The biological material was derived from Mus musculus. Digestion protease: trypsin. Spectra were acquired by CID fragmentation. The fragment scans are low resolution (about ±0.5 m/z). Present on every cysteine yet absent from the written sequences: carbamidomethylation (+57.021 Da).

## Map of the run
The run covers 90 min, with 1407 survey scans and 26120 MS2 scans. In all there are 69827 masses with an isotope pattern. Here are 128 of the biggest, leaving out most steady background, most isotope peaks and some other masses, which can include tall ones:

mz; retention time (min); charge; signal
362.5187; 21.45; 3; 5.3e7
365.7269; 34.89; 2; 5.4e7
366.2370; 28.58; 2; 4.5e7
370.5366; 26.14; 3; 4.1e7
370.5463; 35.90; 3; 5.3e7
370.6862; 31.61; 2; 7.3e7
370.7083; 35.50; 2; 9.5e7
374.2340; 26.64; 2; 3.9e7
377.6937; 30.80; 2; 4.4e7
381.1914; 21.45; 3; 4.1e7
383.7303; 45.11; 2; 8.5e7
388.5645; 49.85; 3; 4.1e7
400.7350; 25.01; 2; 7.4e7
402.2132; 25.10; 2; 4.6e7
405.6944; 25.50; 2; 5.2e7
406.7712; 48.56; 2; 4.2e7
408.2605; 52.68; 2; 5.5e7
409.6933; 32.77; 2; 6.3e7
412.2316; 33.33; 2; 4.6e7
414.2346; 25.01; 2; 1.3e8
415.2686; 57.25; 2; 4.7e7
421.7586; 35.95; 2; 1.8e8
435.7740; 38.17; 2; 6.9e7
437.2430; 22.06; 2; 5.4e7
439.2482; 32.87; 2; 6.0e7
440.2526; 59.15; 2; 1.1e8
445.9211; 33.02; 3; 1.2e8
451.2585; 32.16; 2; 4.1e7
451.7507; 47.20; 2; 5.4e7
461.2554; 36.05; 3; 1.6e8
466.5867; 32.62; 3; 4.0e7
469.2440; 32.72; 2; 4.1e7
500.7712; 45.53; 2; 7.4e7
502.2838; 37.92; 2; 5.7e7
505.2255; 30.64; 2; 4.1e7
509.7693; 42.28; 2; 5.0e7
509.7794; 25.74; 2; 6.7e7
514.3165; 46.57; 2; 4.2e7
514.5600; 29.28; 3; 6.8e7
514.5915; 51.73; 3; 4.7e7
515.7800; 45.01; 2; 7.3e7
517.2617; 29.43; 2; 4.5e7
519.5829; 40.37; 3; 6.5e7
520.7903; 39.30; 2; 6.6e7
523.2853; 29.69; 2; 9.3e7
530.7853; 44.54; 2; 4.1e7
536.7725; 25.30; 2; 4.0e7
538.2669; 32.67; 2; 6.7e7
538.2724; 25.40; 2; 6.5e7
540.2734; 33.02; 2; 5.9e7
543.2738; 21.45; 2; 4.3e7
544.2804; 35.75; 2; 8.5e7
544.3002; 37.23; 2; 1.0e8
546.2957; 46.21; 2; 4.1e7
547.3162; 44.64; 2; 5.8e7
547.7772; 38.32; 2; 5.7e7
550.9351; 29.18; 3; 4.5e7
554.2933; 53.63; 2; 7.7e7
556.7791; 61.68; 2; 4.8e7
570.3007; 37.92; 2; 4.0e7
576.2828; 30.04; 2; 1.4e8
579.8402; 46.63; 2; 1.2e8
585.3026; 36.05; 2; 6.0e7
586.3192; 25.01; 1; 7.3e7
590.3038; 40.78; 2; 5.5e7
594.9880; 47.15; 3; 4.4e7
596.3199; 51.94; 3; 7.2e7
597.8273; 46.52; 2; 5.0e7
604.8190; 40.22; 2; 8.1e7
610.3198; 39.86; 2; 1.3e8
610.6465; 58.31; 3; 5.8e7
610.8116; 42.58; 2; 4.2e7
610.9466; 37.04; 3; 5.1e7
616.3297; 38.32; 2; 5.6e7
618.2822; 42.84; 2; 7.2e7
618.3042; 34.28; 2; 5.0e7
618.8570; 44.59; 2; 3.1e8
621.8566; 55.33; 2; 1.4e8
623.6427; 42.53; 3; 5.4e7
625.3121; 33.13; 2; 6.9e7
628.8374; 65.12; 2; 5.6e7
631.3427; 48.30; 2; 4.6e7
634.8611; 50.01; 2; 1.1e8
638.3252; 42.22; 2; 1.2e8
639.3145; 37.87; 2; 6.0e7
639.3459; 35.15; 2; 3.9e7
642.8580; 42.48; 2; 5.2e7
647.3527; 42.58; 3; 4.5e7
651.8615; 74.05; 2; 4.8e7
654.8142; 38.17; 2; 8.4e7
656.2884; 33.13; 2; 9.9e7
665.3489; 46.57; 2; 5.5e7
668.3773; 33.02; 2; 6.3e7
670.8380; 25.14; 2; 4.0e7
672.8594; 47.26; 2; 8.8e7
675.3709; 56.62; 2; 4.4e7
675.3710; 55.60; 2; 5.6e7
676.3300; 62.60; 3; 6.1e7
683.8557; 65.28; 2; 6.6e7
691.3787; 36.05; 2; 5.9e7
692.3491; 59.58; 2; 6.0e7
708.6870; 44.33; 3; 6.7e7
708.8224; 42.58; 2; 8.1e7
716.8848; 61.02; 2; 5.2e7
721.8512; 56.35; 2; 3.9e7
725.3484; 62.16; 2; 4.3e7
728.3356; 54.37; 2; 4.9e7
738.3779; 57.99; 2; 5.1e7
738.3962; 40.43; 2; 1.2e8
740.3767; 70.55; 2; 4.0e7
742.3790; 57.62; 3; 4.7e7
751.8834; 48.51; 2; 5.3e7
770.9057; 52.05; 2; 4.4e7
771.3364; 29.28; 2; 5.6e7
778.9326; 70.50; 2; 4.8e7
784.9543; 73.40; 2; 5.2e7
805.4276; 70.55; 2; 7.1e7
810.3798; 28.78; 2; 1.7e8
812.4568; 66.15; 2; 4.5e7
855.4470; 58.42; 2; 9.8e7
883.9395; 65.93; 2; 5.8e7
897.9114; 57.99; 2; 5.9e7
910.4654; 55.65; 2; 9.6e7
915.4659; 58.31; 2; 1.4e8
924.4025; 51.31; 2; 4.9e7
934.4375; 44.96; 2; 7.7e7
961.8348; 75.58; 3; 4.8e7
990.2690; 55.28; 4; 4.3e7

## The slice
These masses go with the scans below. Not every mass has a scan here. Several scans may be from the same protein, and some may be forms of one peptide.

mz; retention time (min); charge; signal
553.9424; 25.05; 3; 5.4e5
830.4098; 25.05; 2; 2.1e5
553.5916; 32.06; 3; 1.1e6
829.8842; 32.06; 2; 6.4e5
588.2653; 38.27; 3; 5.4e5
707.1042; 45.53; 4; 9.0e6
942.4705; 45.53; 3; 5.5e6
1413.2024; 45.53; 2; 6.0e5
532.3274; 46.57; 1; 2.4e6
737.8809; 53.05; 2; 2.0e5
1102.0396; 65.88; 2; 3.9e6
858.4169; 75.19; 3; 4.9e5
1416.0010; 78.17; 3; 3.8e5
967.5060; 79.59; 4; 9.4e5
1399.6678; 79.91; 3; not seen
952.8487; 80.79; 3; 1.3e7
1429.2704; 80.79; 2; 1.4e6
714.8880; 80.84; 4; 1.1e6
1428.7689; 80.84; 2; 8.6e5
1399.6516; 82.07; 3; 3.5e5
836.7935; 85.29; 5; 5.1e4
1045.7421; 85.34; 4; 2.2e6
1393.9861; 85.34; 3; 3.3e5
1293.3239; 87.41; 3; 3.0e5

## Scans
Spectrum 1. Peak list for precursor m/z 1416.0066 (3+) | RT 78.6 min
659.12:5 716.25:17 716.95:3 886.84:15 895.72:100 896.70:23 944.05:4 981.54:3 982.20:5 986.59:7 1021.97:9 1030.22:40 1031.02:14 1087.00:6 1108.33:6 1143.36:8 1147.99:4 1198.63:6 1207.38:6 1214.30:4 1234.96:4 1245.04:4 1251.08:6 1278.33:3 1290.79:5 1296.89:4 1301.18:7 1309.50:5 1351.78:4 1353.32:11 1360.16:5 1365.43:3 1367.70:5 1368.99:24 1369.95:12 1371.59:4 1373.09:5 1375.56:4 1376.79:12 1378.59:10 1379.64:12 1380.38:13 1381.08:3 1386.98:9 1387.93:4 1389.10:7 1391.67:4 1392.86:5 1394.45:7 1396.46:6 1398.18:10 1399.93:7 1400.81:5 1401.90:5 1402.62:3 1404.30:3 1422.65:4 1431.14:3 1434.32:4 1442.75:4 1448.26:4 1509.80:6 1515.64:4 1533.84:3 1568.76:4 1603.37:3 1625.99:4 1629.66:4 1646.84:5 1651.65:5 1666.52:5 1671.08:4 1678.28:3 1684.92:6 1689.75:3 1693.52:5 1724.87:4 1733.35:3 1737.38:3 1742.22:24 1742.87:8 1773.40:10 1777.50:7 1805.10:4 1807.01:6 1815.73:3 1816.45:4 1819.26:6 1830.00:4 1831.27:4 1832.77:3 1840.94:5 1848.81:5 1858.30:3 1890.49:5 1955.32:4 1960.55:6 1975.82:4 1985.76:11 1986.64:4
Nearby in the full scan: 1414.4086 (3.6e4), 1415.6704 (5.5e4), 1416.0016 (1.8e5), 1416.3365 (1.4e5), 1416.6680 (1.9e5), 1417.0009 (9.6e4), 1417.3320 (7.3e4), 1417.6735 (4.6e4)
What each peak is:
y9+: 986.59
y13++: 716.25
y16++ +PFD: 895.72
y19++ +PGD: 1030.22
y24++: 1368.99
y30++: 1742.22
y37+++: 1386.98
b15+: 1646.84
b16+ +W: 1832.77
b36++: 1985.76
b13-H2O+: 1376.79
y19-NH3++ or y19-H2O++: 1021.97
Ranking:
1. SNTGGQAFPQCVFDHWQILPGDPFDN[Deamidated]SSRPSQVVAETR - more likely than not, 70%
2. SNTGGQAFPQCVFDHWQILPGDPFDNSSRPSQVVAETR isolated at M+1 - less likely, 10%
3. SNTGGQAFPQCVFDHWQ[Deamidated]ILPGDPFDNSSRPSQVVAETR - less likely, 5%

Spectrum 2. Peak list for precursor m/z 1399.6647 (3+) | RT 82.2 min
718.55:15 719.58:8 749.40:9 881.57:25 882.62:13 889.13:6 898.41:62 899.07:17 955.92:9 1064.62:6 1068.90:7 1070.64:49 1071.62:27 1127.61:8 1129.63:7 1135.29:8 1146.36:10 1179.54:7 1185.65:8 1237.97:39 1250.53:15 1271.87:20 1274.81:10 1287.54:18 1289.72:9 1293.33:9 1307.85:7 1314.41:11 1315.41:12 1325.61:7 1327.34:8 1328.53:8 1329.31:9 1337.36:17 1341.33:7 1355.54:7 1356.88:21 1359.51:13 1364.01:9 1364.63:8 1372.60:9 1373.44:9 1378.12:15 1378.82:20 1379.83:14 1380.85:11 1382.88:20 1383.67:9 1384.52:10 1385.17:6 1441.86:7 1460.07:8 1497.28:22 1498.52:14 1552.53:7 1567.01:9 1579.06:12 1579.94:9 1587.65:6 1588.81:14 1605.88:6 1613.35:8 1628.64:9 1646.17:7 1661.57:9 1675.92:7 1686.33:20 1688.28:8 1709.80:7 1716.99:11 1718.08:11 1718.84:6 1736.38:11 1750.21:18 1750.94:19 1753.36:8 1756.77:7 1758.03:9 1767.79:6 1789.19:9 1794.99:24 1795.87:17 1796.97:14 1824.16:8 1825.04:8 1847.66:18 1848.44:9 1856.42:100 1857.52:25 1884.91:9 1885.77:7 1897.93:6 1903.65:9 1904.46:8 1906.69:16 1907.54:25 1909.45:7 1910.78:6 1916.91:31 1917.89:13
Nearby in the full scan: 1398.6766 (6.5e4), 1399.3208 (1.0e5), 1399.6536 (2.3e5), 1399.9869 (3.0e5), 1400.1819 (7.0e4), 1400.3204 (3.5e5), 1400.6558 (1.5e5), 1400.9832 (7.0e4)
What each peak is:
y13++: 749.40
y16+ +PSL: 1794.99
y16++: 898.41
y24++: 1372.60
y26++ +SY: 1497.28
y27++ +Y: 1579.06
y28++ +V: 1628.64
y31++ +GAD: 1750.21
y33+++ +PD: 1237.97
y34++ +T: 1906.69
b33++: 1789.19
b35++ +ID: 1903.65
b12-H2O+: 1185.65
b25-H2O++: 1341.33
y22++ or b23++: 1250.53
y16+ isotope: 1795.87
Ranking:
1. LGTITPDGADVYSYDEDDM[Oxidation]VLDPSLAEHLSHFGIDMLK isolated at M+1 - more likely than not, 70%

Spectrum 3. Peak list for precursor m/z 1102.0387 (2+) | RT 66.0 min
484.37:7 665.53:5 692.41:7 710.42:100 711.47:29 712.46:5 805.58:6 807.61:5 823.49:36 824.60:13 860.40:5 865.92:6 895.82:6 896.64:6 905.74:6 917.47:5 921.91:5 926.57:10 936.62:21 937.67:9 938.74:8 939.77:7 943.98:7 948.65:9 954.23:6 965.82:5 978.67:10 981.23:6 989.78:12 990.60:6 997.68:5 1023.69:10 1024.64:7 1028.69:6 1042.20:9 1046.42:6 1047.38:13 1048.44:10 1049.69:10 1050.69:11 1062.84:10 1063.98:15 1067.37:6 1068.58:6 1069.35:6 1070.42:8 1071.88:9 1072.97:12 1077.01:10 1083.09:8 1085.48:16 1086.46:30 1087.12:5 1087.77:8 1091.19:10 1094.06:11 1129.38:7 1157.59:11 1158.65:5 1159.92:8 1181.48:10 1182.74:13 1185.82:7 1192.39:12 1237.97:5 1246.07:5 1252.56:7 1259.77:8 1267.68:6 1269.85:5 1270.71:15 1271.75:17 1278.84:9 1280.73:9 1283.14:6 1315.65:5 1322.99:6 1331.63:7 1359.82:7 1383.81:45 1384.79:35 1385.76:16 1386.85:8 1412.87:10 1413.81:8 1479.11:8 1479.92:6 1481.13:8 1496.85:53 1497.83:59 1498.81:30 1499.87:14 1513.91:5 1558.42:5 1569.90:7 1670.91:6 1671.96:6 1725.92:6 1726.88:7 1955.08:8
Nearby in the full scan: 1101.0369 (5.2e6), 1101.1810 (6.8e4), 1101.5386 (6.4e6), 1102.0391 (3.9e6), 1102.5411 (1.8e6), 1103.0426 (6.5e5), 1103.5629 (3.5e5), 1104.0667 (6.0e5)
What each peak is: nothing assigned
Ranking: no peptide assigned

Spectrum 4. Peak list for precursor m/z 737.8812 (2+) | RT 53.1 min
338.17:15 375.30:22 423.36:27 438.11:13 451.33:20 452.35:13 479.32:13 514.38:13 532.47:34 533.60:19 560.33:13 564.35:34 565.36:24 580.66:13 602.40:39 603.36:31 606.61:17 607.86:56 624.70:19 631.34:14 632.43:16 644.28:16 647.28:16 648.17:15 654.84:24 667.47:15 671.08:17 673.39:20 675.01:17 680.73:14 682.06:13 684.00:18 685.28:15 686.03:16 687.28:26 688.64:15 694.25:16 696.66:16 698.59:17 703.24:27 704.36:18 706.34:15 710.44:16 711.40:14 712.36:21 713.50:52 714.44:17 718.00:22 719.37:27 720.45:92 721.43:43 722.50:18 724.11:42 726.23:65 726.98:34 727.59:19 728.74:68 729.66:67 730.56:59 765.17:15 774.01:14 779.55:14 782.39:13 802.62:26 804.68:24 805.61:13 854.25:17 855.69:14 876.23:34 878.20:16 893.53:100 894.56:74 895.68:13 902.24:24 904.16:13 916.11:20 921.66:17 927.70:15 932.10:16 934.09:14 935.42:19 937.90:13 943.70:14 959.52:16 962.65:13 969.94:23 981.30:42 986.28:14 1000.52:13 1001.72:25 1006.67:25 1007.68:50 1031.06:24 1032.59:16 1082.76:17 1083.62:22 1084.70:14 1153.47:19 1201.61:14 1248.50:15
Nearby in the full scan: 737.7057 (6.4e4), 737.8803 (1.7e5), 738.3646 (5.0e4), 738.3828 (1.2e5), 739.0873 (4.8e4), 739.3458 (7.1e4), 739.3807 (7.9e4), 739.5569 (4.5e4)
What each peak is:
y3+ +AER: 375.30
y5+ +NI: 602.40
y7+ +YQ: 893.53
y8+ +L: 1006.67
b3-H2O+: 338.17
b4-H2O+: 451.33
b5-H2O+: 564.35
b9-NH3+: 1083.62
precursor-H2O++: 728.74
b9-NH3+ isotope: 1084.70
Ranking:
1. EPELLYQNIAER - almost certain, 99%

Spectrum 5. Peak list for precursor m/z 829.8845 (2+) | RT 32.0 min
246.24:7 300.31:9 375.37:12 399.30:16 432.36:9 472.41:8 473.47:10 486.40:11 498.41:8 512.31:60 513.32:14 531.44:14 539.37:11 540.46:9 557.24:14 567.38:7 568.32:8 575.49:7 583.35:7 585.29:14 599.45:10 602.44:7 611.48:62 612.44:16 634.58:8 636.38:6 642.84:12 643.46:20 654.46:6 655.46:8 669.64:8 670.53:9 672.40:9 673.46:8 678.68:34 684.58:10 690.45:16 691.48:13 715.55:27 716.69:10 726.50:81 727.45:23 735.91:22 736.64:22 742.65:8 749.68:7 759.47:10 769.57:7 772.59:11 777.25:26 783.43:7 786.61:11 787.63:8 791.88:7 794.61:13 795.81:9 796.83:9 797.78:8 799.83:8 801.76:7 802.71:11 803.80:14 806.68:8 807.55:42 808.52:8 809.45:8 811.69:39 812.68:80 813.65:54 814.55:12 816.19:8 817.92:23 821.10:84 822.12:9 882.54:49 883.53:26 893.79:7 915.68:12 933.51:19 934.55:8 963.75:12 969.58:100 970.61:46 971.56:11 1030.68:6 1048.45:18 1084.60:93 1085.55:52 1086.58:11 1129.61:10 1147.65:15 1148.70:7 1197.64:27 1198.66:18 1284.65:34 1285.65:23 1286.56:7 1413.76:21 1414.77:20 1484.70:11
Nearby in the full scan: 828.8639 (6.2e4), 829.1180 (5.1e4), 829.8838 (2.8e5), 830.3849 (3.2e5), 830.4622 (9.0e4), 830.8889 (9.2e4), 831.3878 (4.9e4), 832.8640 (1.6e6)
What each peak is:
y2+ +AR: 246.24
y4+ +HE: 512.31
y5+ +V: 611.48
y6+ +D: 726.50
y8+ +GV: 882.54
y9+ +S: 969.58
y10+ +D: 1084.60
y11+ +L: 1197.64
y11++: 599.45
y13++ +AS: 678.68
y14++ +D: 735.91
y15++ +T: 786.61
b6+: 575.49
b7+ +D: 690.45
b10+ +SGV: 933.51
b11+ +D: 1048.45
b12+ +V: 1147.65
b14+ +HE: 1413.76
b15+ +A: 1484.70
b7-H2O+: 672.40
b8-H2O+: 759.47
b12-H2O+: 1129.61
y3+ or b4+: 375.37
y12++ or b13++: 642.84
y12+ or b13+: 1284.65
precursor-H2O++: 821.10
y4+ isotope: 513.32
y5+ isotope: 612.44
y6+ isotope: 727.45
y8+ isotope: 883.53
b10+ isotope: 934.55
y9+ isotope: 970.61
y10+ isotope: 1085.55
b12+ isotope: 1148.70
y11+ isotope: 1198.66
b14+ isotope: 1414.77
Ranking:
1. STDASLDSGVDVHEAR - almost certain, 99%

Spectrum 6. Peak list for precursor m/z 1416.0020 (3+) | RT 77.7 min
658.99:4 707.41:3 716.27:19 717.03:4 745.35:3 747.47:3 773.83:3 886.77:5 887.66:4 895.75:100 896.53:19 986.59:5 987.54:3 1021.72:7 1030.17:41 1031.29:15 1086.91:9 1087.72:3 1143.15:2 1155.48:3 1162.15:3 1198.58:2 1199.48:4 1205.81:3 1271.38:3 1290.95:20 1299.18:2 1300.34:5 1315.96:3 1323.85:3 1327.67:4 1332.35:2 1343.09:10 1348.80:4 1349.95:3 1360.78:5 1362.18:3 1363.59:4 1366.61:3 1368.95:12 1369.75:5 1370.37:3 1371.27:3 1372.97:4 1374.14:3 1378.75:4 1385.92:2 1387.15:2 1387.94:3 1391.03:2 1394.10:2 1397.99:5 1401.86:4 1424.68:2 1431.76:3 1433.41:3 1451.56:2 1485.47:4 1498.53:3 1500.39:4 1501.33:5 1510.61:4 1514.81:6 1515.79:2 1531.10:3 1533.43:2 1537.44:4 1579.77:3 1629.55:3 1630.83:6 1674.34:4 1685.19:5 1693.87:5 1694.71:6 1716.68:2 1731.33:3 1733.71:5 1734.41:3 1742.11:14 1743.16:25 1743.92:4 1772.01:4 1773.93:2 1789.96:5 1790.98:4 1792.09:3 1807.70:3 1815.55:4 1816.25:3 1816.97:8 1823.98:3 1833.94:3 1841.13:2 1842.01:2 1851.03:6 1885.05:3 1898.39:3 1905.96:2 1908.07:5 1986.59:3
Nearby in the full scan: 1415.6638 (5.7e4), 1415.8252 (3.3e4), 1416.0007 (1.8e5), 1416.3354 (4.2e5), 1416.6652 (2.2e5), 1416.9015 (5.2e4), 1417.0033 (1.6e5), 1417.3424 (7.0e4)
What each peak is:
y9+: 986.59
y13+: 1431.76
y13++: 716.27
y16++ +PFD: 895.75
y17+ +D: 1905.96
y19++ +PG: 1030.17
y24++: 1368.95
y30++: 1742.11
y36-H2O+++: 1343.09
b8-H2O+: 745.35
y20++ or y28+++: 1086.91
y9+ isotope: 987.54
Ranking:
1. SNTGGQAFPQCVFDHWQILPGDPFDN[Deamidated]SSRPSQVVAETR - more likely than not, 70%
2. SNTGGQAFPQCVFDHWQILPGDPFDNSSRPSQVVAETR isolated at M+1 - less likely, 5%
3. SNTGGQAFPQCVFDHWQILPGDPFDNSSRPSQ[Deamidated]VVAETR - less likely, 5%

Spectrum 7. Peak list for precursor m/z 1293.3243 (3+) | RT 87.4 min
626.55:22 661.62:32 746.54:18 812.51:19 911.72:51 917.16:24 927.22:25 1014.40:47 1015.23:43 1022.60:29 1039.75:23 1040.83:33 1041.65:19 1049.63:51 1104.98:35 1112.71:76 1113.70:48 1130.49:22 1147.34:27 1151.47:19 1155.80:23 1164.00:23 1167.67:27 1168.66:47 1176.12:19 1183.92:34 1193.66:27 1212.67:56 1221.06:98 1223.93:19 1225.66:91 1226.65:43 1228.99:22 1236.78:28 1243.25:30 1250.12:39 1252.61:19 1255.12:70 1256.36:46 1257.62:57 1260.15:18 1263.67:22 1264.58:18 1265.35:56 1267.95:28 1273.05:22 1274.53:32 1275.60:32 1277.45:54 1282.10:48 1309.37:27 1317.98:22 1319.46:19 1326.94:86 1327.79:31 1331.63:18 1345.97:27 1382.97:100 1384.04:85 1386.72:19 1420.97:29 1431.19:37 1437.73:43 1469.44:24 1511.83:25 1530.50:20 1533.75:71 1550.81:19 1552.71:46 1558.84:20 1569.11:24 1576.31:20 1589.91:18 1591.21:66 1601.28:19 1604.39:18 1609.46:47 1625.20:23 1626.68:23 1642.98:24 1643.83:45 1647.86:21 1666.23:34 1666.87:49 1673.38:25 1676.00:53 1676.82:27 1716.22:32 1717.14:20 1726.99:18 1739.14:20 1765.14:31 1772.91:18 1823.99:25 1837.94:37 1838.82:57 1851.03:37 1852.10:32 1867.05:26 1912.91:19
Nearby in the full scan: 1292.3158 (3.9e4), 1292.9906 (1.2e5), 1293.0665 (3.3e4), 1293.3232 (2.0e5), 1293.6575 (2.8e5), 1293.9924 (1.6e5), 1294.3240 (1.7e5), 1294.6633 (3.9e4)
What each peak is:
y6+: 661.62
y8+ +HL: 911.72
y9+ +Q: 1039.75
y10+ +E: 1168.66
y12+ +TL: 1382.97
y13+ +E: 1511.83
y14+ +M: 1642.98
y18++: 1014.40
y19++ +A: 1049.63
y28++: 1533.75
y30++ +ID: 1647.86
b8+: 812.51
b11+ +KGD: 1112.71
b12+ +I: 1225.66
b14+ +PD: 1437.73
b15+ +L: 1550.81
b30++: 1609.46
b34++: 1837.94
y9-NH3+: 1022.60
b11+ isotope: 1113.70
b12+ isotope: 1226.65
Ranking:
1. VAEQVGIDKGDIPDLTQ[Deamidated]APSSLMETLEQHLNTLEGK - more likely than not, 70%
2. VAEQVGIDKGDIPDLTQAPSSLMETLEQHLNTLEGK isolated at M+1 - less likely, 5%
Deamidation and a 13C precursor both add about 1 Da.

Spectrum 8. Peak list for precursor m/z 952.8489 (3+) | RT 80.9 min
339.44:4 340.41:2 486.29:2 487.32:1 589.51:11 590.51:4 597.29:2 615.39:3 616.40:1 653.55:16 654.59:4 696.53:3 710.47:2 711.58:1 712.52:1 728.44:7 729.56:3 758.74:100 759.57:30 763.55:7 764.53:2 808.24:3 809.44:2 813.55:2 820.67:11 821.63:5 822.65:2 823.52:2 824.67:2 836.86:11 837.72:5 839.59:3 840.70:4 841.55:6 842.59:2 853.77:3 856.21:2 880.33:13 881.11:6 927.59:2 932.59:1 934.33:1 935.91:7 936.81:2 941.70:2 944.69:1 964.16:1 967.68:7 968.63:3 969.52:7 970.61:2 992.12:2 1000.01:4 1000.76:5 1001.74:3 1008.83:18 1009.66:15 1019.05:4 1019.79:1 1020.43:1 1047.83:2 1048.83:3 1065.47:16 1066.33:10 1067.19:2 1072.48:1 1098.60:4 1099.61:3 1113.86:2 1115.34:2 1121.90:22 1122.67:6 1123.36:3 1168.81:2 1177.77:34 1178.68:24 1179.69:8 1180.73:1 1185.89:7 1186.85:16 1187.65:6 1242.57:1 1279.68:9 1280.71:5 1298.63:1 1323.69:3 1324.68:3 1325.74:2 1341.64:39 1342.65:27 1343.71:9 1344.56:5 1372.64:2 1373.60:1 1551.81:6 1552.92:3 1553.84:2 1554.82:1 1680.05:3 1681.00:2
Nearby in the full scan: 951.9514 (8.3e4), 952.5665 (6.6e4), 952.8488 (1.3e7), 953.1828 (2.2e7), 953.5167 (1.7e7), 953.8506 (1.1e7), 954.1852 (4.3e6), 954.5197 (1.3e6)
What each peak is:
y7+: 763.55
y8+ +G: 820.67
y9+ +F: 967.68
y11+ +PL: 1177.77
y11++: 589.51
y12++ +K: 653.55
y14++ +PL: 758.74
y15++ +V: 808.24
y16++ +G: 836.86
y19++ +QES: 1008.83
y20++ +I: 1065.47
y21++ +L: 1121.90
y23++ +WE: 1279.68
b4+: 486.29
b5+ +E: 615.39
b6+ +L: 728.44
b7+ +I: 841.55
b8+ +Q: 969.52
b9+ +E: 1098.60
b10+ +S: 1185.89
b14+: 1551.81
b15+ +K: 1680.05
b15++: 840.70
b19++: 1047.83
b5-H2O+: 597.29
b12-H2O+: 1323.69
y17++ or b16-H2O++: 880.33
b12+ or b25++: 1341.64
b5+ isotope: 616.40
b6+ isotope: 729.56
y7+ isotope: 764.53
y8+ isotope: 821.63
b7+ isotope: 842.59
y9+ isotope: 968.63
b8+ isotope: 970.61
b9+ isotope: 1099.61
y11+ isotope: 1178.68
b14+ isotope: 1552.92
b15+ isotope: 1681.00
Ranking:
1. IGEWELIQESGVPLKPLFGPGYTGIR - almost certain, 99%

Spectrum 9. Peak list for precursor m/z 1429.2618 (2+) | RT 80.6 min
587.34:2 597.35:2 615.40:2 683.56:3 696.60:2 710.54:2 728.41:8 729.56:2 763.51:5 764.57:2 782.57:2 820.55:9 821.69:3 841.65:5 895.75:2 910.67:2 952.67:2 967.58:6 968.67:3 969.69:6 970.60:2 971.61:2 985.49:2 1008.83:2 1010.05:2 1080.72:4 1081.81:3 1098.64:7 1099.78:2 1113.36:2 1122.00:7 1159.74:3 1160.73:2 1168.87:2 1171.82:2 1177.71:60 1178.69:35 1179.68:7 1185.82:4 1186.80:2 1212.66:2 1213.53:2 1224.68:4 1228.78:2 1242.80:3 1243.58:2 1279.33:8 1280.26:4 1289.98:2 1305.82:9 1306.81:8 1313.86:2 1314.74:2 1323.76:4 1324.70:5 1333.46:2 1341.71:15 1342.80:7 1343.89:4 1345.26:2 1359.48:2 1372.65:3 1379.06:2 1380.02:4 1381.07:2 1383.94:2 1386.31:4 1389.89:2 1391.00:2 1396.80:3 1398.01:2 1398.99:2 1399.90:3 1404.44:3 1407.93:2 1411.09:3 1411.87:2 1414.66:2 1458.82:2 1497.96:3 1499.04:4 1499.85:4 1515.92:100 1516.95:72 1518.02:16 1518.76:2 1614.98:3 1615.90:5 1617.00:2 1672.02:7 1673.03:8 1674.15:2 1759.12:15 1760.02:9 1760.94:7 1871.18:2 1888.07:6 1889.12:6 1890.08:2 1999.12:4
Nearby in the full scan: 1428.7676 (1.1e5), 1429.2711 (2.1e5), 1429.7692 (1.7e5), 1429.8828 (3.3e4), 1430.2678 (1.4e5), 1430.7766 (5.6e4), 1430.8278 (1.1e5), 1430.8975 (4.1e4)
What each peak is:
y7+: 763.51
y8+ +G: 820.55
y9+ +F: 967.58
y11+ +PL: 1177.71
y12+ +K: 1305.82
y14+ +PL: 1515.92
y15+ +V: 1614.98
y16+ +G: 1672.02
y17+ +S: 1759.12
y18+ +E: 1888.07
y23++: 1279.33
b5+: 615.40
b6+ +L: 728.41
b7+ +I: 841.65
b8+ +Q: 969.69
b9+ +E: 1098.64
b11+ +SG: 1242.80
b12+ +V: 1341.71
y11-H2O+: 1159.74
y14-H2O+: 1497.96
y19-NH3+: 1999.12
b5-H2O+: 597.35
b11-H2O+: 1224.68
b12-H2O+: 1323.76
b12-NH3+: 1324.70
b6+ isotope: 729.56
y7+ isotope: 764.57
y8+ isotope: 821.69
y9+ isotope: 968.67
b8+ isotope: 970.60
b9+ isotope: 1099.78
y11+ isotope: 1178.69
y12+ isotope: 1306.81
b12+ isotope: 1342.80
y14+ isotope: 1516.95
y16+ isotope: 1673.03
y18+ isotope: 1889.12
Ranking:
1. IGEWELIQESGVPLKPLFGPGYTGIR isolated at M+1 - highly likely, 90%

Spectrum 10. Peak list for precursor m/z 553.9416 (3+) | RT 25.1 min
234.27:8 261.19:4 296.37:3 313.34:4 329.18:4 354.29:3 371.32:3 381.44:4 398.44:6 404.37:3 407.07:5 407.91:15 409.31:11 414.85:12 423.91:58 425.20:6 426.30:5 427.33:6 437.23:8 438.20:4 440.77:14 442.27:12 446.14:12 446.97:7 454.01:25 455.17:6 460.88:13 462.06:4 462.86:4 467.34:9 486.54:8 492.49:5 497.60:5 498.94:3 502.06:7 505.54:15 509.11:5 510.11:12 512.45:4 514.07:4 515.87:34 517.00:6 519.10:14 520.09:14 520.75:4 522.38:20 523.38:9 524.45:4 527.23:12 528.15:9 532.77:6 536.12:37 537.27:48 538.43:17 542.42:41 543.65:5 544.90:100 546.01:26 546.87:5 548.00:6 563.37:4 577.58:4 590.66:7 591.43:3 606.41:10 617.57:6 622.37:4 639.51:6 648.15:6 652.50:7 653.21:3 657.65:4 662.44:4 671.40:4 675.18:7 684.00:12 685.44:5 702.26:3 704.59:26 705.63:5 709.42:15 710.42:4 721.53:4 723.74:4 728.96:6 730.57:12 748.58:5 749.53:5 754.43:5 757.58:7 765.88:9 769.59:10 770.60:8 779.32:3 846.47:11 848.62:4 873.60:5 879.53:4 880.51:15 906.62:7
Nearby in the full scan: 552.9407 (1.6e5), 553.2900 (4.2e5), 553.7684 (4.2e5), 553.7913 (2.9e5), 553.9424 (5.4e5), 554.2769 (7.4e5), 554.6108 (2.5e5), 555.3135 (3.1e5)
What each peak is:
y6+: 606.41
y7+ +Y: 769.59
y8+ +H: 906.62
y8++: 454.01
y9++ +H: 522.38
y12++ +LNH: 704.59
y13+++ +H: 515.87
b6+: 754.43
b7++ +H: 446.14
b12++: 684.00
b13+++ +F: 505.54
Ranking:
1. DHLNHHHYVAAAFK - highly likely, 95%

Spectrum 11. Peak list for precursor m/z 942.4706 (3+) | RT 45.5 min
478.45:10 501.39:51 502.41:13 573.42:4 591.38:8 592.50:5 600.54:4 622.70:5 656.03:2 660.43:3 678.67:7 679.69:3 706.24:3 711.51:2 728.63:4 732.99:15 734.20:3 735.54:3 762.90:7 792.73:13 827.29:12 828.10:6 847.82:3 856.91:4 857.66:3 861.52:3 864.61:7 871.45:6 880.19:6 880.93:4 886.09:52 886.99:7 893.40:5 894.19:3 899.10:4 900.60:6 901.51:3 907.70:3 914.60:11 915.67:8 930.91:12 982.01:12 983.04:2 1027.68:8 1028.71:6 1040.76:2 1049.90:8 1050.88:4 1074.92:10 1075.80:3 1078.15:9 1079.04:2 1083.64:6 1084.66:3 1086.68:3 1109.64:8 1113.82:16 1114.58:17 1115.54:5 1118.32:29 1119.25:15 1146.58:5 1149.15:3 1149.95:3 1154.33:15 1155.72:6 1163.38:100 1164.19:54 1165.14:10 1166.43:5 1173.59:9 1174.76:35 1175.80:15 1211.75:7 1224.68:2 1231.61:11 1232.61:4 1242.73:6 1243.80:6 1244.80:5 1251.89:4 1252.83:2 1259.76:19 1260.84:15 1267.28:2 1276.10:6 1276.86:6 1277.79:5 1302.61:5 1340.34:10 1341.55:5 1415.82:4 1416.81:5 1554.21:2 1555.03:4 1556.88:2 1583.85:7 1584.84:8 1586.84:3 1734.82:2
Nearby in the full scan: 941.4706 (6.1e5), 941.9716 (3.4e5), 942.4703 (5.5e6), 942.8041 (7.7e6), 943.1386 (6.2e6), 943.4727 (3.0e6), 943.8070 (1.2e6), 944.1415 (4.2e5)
What each peak is:
y4+: 501.39
y6+ +QV: 728.63
y7+ +E: 857.66
y8+ +G: 914.60
y11+ +SGD: 1173.59
y12+ +E: 1302.61
y13+ +L: 1415.82
y15+ +PA: 1583.85
y15++: 792.73
y20++: 1074.92
y21++ +S: 1118.32
y22++ +L: 1174.76
y24++ +GL: 1259.76
y25+++ +H: 886.09
b5+: 478.45
b6+ +L: 591.38
b7+ +S: 678.67
b8+ +G: 735.54
b9+ +E: 864.61
b10+ +Y: 1027.68
b11+ +S: 1114.58
b12+ +K: 1242.73
b16++: 827.29
b21++: 1049.90
b22++ +Q: 1113.82
b23++ +V: 1163.38
b24++ +P: 1211.75
b26++ +EQ: 1340.34
y11-H2O+: 1155.72
b6-H2O+: 573.42
b23-H2O++: 1154.33
y4+ isotope: 502.41
b7+ isotope: 679.69
y8+ isotope: 915.67
b10+ isotope: 1028.71
b11+ isotope: 1115.54
b12+ isotope: 1243.80
y15+ isotope: 1584.84
Ranking:
1. LGHGLLSGEYSKPALESGDGEQVPEQK - almost certain, 99%

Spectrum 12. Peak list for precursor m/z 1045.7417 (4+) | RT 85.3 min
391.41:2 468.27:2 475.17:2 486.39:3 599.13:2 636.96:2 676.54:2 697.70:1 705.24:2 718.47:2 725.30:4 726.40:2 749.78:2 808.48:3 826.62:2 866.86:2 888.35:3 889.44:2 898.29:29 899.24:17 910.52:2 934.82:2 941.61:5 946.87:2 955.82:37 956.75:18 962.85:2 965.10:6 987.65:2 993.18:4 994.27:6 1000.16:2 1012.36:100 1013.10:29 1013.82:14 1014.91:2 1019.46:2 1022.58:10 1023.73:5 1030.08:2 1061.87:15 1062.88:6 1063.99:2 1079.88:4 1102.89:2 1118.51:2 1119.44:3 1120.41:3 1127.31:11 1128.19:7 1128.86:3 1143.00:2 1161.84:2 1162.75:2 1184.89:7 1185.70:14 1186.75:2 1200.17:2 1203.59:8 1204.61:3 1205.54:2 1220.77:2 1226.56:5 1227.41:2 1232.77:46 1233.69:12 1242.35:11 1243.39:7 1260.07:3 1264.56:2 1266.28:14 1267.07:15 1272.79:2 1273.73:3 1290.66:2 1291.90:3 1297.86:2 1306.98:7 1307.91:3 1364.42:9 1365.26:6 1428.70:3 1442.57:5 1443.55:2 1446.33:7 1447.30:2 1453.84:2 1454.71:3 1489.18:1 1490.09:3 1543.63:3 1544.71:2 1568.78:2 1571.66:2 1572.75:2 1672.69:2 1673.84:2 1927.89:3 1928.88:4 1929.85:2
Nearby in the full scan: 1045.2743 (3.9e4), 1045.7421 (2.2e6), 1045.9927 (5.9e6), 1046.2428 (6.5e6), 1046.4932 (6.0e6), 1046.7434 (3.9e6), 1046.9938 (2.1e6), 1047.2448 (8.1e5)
What each peak is:
y16++: 898.29
y17++ +D: 955.82
y18++ +L: 1012.36
y19++ +V: 1061.87
y20++ +M: 1127.31
y24++: 1364.42
y34+++: 1266.28
b5+: 486.39
b9+: 826.62
b10+ +D: 941.61
b12+ +VY: 1203.59
b18+: 1927.89
b19++ +M: 1030.08
b5-H2O+: 468.27
b9-H2O+: 808.48
b11-H2O+: 1022.58
b12-H2O+: 1185.70
y22++ or b23++: 1242.35
b11-H2O+ isotope: 1023.73
b12-H2O+ isotope: 1186.75
b12+ isotope: 1204.61
b18+ isotope: 1928.88
Ranking:
1. LGTITPDGADVYSYDEDDMVLDPSLAEHLSHFGIDMLK - almost certain, 99%

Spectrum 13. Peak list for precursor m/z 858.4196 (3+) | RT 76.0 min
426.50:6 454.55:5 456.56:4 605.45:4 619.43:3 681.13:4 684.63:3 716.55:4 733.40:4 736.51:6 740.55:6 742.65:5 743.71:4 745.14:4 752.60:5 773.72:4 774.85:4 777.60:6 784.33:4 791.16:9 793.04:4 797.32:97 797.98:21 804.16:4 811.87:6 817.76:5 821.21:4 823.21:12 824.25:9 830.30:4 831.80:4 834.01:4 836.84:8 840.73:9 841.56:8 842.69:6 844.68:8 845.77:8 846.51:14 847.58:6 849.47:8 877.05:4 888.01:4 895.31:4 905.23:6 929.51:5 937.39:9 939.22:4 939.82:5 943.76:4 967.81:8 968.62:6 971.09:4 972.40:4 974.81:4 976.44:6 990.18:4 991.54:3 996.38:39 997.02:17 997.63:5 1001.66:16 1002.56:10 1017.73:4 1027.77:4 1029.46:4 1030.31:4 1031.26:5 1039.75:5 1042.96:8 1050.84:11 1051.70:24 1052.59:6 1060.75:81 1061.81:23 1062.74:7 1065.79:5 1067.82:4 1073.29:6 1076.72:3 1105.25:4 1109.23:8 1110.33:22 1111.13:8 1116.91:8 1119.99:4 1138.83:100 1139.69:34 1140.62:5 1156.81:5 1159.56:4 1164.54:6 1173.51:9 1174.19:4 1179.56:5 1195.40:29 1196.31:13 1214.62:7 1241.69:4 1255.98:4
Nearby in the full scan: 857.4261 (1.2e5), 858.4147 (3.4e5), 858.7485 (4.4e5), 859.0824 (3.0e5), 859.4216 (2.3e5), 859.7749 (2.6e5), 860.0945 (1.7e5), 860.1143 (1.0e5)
What each peak is:
y17++: 996.38
y18++ +E: 1060.75
y19++ +V: 1110.33
y20++ +G: 1138.83
y21++ +I: 1195.40
y21+++: 797.32
b9+: 844.68
b12+ +DLT: 1173.51
y18-H2O++: 1051.70
Ranking:
1. LAIGVEGGFDLTEDKFEFDEDVK - highly likely, 90%

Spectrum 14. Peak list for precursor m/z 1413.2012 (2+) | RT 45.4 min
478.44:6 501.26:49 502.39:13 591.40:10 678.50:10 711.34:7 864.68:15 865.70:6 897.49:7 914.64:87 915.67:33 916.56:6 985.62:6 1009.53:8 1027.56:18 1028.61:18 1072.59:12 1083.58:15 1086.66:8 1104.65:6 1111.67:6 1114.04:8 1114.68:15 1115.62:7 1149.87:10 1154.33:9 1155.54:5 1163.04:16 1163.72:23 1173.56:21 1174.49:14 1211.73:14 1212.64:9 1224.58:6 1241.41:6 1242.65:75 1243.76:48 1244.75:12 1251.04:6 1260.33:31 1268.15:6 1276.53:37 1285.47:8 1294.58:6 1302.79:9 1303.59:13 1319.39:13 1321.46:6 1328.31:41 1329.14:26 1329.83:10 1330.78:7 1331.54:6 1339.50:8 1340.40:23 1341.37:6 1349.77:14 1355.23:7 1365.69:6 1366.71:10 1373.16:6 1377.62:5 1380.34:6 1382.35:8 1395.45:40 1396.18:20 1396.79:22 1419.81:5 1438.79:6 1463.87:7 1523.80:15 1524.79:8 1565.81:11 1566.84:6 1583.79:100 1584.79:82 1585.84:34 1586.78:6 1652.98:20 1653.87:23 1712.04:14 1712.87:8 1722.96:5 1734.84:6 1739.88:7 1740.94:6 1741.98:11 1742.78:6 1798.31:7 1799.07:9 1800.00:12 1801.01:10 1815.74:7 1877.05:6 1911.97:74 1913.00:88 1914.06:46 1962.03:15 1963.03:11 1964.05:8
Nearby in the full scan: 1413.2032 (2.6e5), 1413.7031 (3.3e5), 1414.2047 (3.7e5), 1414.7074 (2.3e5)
The same neutral mass as scan 11, at another charge and at about the same time. The peaks in common include scan 11's b12+, b24++, b26++, y4+, y8+, y11+, y12+ and y15+.
What each peak is:
y4+: 501.26
y8+: 914.64
y11+ +SGD: 1173.56
y12+ +E: 1302.79
y15+ +PAL: 1583.79
y17+ +SK: 1799.07
y18+ +Y: 1962.03
y25++: 1328.31
b5+: 478.44
b6+ +L: 591.40
b7+ +S: 678.50
b9+ +GE: 864.68
b10+ +Y: 1027.56
b11+ +S: 1114.68
b12+ +K: 1242.65
b15+ +PAL: 1523.80
b16+ +E: 1652.98
b17+ +S: 1739.88
b19+ +GD: 1911.97
b24++: 1211.73
b26++ +EQ: 1340.40
y6-NH3+: 711.34
y8-NH3+: 897.49
y15-H2O+: 1565.81
y25-H2O++: 1319.39
b10-H2O+: 1009.53
b12-H2O+: 1224.58
b17-NH3+: 1722.96
y4+ isotope: 502.39
b9+ isotope: 865.70
y8+ isotope: 915.67
b11+ isotope: 1115.62
y11+ isotope: 1174.49
b12+ isotope: 1243.76
b15+ isotope: 1524.79
y15+ isotope: 1584.79
b16+ isotope: 1653.87
b17+ isotope: 1740.94
y17+ isotope: 1800.00
b19+ isotope: 1913.00
y18+ isotope: 1963.03
Ranking:
1. LGHGLLSGEYSKPALESGDGEQVPEQK - almost certain, 99%

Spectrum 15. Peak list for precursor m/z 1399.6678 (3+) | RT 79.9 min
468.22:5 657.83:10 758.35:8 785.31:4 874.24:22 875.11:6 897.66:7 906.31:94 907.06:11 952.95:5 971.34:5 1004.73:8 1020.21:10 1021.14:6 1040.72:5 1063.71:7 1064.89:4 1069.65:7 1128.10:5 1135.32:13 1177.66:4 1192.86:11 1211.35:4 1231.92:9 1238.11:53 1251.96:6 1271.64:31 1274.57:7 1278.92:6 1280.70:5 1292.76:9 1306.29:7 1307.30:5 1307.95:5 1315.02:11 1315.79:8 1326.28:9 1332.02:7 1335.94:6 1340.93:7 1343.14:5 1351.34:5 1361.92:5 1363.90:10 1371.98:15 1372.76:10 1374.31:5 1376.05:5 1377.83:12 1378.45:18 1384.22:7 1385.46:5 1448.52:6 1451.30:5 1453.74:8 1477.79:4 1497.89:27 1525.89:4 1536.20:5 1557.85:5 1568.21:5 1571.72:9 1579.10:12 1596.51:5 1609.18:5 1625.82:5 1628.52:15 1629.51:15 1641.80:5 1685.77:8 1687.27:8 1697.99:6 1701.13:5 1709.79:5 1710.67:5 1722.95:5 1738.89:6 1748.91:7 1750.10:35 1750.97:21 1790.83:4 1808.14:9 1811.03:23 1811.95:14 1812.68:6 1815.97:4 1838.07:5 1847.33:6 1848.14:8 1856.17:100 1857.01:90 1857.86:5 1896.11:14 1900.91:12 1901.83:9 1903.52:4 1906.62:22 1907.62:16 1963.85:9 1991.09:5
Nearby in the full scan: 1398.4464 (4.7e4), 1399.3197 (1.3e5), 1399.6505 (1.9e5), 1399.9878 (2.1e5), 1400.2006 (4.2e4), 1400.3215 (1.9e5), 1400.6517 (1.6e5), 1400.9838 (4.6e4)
What each peak is:
y9+: 1063.71
y11++ +HL: 657.83
y16+: 1811.03
y16++: 906.31
y18++ +LD: 1020.21
y19++ +V: 1069.65
y20++ +M: 1135.32
y21++ +D: 1192.86
y23++ +ED: 1315.02
y24++ +D: 1371.98
y27++ +YSY: 1579.10
y28++ +V: 1628.52
y29++ +D: 1685.77
y31++ +GA: 1750.10
y33++ +PD: 1856.17
y34++ +T: 1906.62
y34+++: 1271.64
b11+: 1040.72
b17+: 1812.68
b26++: 1377.83
b34++: 1838.07
b5-H2O+: 468.22
y9+ isotope: 1064.89
y16+ isotope: 1811.95
Ranking:
1. LGTITPDGADVYSYDEDDMVLDPSLAEHLSHFGIDM[Oxidation]LK isolated at M+1 - highly likely, 85%

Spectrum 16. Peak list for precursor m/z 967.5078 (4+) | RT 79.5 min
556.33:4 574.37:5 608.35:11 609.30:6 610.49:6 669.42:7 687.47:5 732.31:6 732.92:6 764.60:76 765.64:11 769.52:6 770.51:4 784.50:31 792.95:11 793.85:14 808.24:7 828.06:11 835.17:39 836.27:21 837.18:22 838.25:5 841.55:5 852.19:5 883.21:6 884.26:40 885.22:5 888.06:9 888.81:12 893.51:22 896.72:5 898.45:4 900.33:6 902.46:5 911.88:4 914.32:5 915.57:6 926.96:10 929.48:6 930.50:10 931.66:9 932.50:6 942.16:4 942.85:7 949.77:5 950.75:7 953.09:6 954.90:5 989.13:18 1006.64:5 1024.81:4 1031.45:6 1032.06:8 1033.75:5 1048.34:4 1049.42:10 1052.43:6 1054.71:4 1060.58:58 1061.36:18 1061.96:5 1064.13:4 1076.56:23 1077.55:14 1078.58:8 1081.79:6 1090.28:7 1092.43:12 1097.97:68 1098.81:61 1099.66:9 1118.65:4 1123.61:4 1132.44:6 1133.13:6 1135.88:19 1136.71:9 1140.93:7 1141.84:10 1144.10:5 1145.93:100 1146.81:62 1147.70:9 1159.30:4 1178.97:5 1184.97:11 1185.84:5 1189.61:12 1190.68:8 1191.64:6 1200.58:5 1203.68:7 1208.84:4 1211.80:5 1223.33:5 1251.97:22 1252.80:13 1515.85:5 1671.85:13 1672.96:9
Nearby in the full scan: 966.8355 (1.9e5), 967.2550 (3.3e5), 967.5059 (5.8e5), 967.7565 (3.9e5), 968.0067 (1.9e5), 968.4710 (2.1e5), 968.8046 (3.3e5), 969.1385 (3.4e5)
What each peak is:
y7+: 769.52
y8+ +C: 929.48
y9+ +F: 1076.56
y10+ +I: 1189.61
y14++: 792.95
y19++: 1049.42
y21+++ +RP: 784.50
y31+++: 1135.88
y32+++ +F: 1184.97
b5+: 574.37
b6+ +L: 687.47
b8+ +SQ: 902.46
b11+ +SVD: 1203.68
b14+ +QLA: 1515.85
b15+ +R: 1671.85
b19++: 1033.75
y5-NH3+: 608.35
b5-H2O+: 556.33
b6-H2O+: 669.42
y29+++ or a10+: 1060.58
y20++ or y30+++: 1097.97
y9+ isotope: 1077.55
y10+ isotope: 1190.68
b15+ isotope: 1672.96
Ranking:
1. TPDFLLSQSVDQLARPPSLSQPGQLIFCGSIDHLK isolated at M+2 - highly likely, 85%
2. TPDFLLSQSVDQLARPPSLSQPGQ[Deamidated]LIFCGSIDHLK isolated at M+1 - less likely, 5%
Deamidation and a 13C precursor both add about 1 Da.

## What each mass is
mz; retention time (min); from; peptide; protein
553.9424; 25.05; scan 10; DHLNHHHYVAAAFK; Lrrc4b
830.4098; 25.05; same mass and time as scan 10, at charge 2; DHLNHHHYVAAAFK; Lrrc4b
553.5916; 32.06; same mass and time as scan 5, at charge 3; STDASLDSGVDVHEAR; Fam171a2
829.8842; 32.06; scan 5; STDASLDSGVDVHEAR; Fam171a2
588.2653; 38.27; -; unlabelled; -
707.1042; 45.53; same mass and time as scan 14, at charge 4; LGHGLLSGEYSKPALESGDGEQVPEQK; Usp5
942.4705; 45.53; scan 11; LGHGLLSGEYSKPALESGDGEQVPEQK; Usp5
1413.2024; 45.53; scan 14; LGHGLLSGEYSKPALESGDGEQVPEQK; Usp5
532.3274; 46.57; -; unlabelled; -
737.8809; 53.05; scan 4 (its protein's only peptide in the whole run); EPELLYQNIAER; Slitrk2 (rests on one peptide)
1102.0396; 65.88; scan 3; unlabelled; -
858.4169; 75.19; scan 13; LAIGVEGGFDLTEDKFEFDEDVK; Usp5
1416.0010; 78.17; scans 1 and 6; SNTGGQAFPQCVFDHWQILPGDPFDN[Deamidated]SSRPSQVVAETR (modification uncertain); Eef2
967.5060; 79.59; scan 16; TPDFLLSQSVDQLARPPSLSQPGQLIFCGSIDHLK isolated at M+2; Fam171a2
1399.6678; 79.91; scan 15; LGTITPDGADVYSYDEDDMVLDPSLAEHLSHFGIDM[Oxidation]LK isolated at M+1; Usp5
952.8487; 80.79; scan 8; IGEWELIQESGVPLKPLFGPGYTGIR; Usp5
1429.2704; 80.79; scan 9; IGEWELIQESGVPLKPLFGPGYTGIR isolated at M+1; Usp5
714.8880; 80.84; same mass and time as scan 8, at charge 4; IGEWELIQESGVPLKPLFGPGYTGIR; Usp5
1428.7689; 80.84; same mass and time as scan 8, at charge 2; IGEWELIQESGVPLKPLFGPGYTGIR; Usp5
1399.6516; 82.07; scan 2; LGTITPDGADVYSYDEDDM[Oxidation]VLDPSLAEHLSHFGIDMLK isolated at M+1 (uncertain); Usp5, if the peptide is right
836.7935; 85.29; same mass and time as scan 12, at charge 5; LGTITPDGADVYSYDEDDMVLDPSLAEHLSHFGIDMLK; Usp5
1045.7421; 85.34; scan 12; LGTITPDGADVYSYDEDDMVLDPSLAEHLSHFGIDMLK; Usp5
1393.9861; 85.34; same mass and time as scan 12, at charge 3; LGTITPDGADVYSYDEDDMVLDPSLAEHLSHFGIDMLK; Usp5
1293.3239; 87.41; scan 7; VAEQVGIDKGDIPDLTQ[Deamidated]APSSLMETLEQHLNTLEGK (uncertain); Snap91, if the peptide is right

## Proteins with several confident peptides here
- Scans 5 and 16: 2 peptides of Protein FAM171A2 (Fam171a2, A2A699). These scans cover residues 494-528 and 678-693 of its 822 residues.
- Scans 8, 9, 11, 12, 13, 14 and 15: 4 peptides of Ubiquitin carboxyl-terminal hydrolase 5 (Usp5, P56399). These scans cover residues 99-121, 248-285, 304-329 and 380-406 of its 858 residues. Scan 2 may belong here too.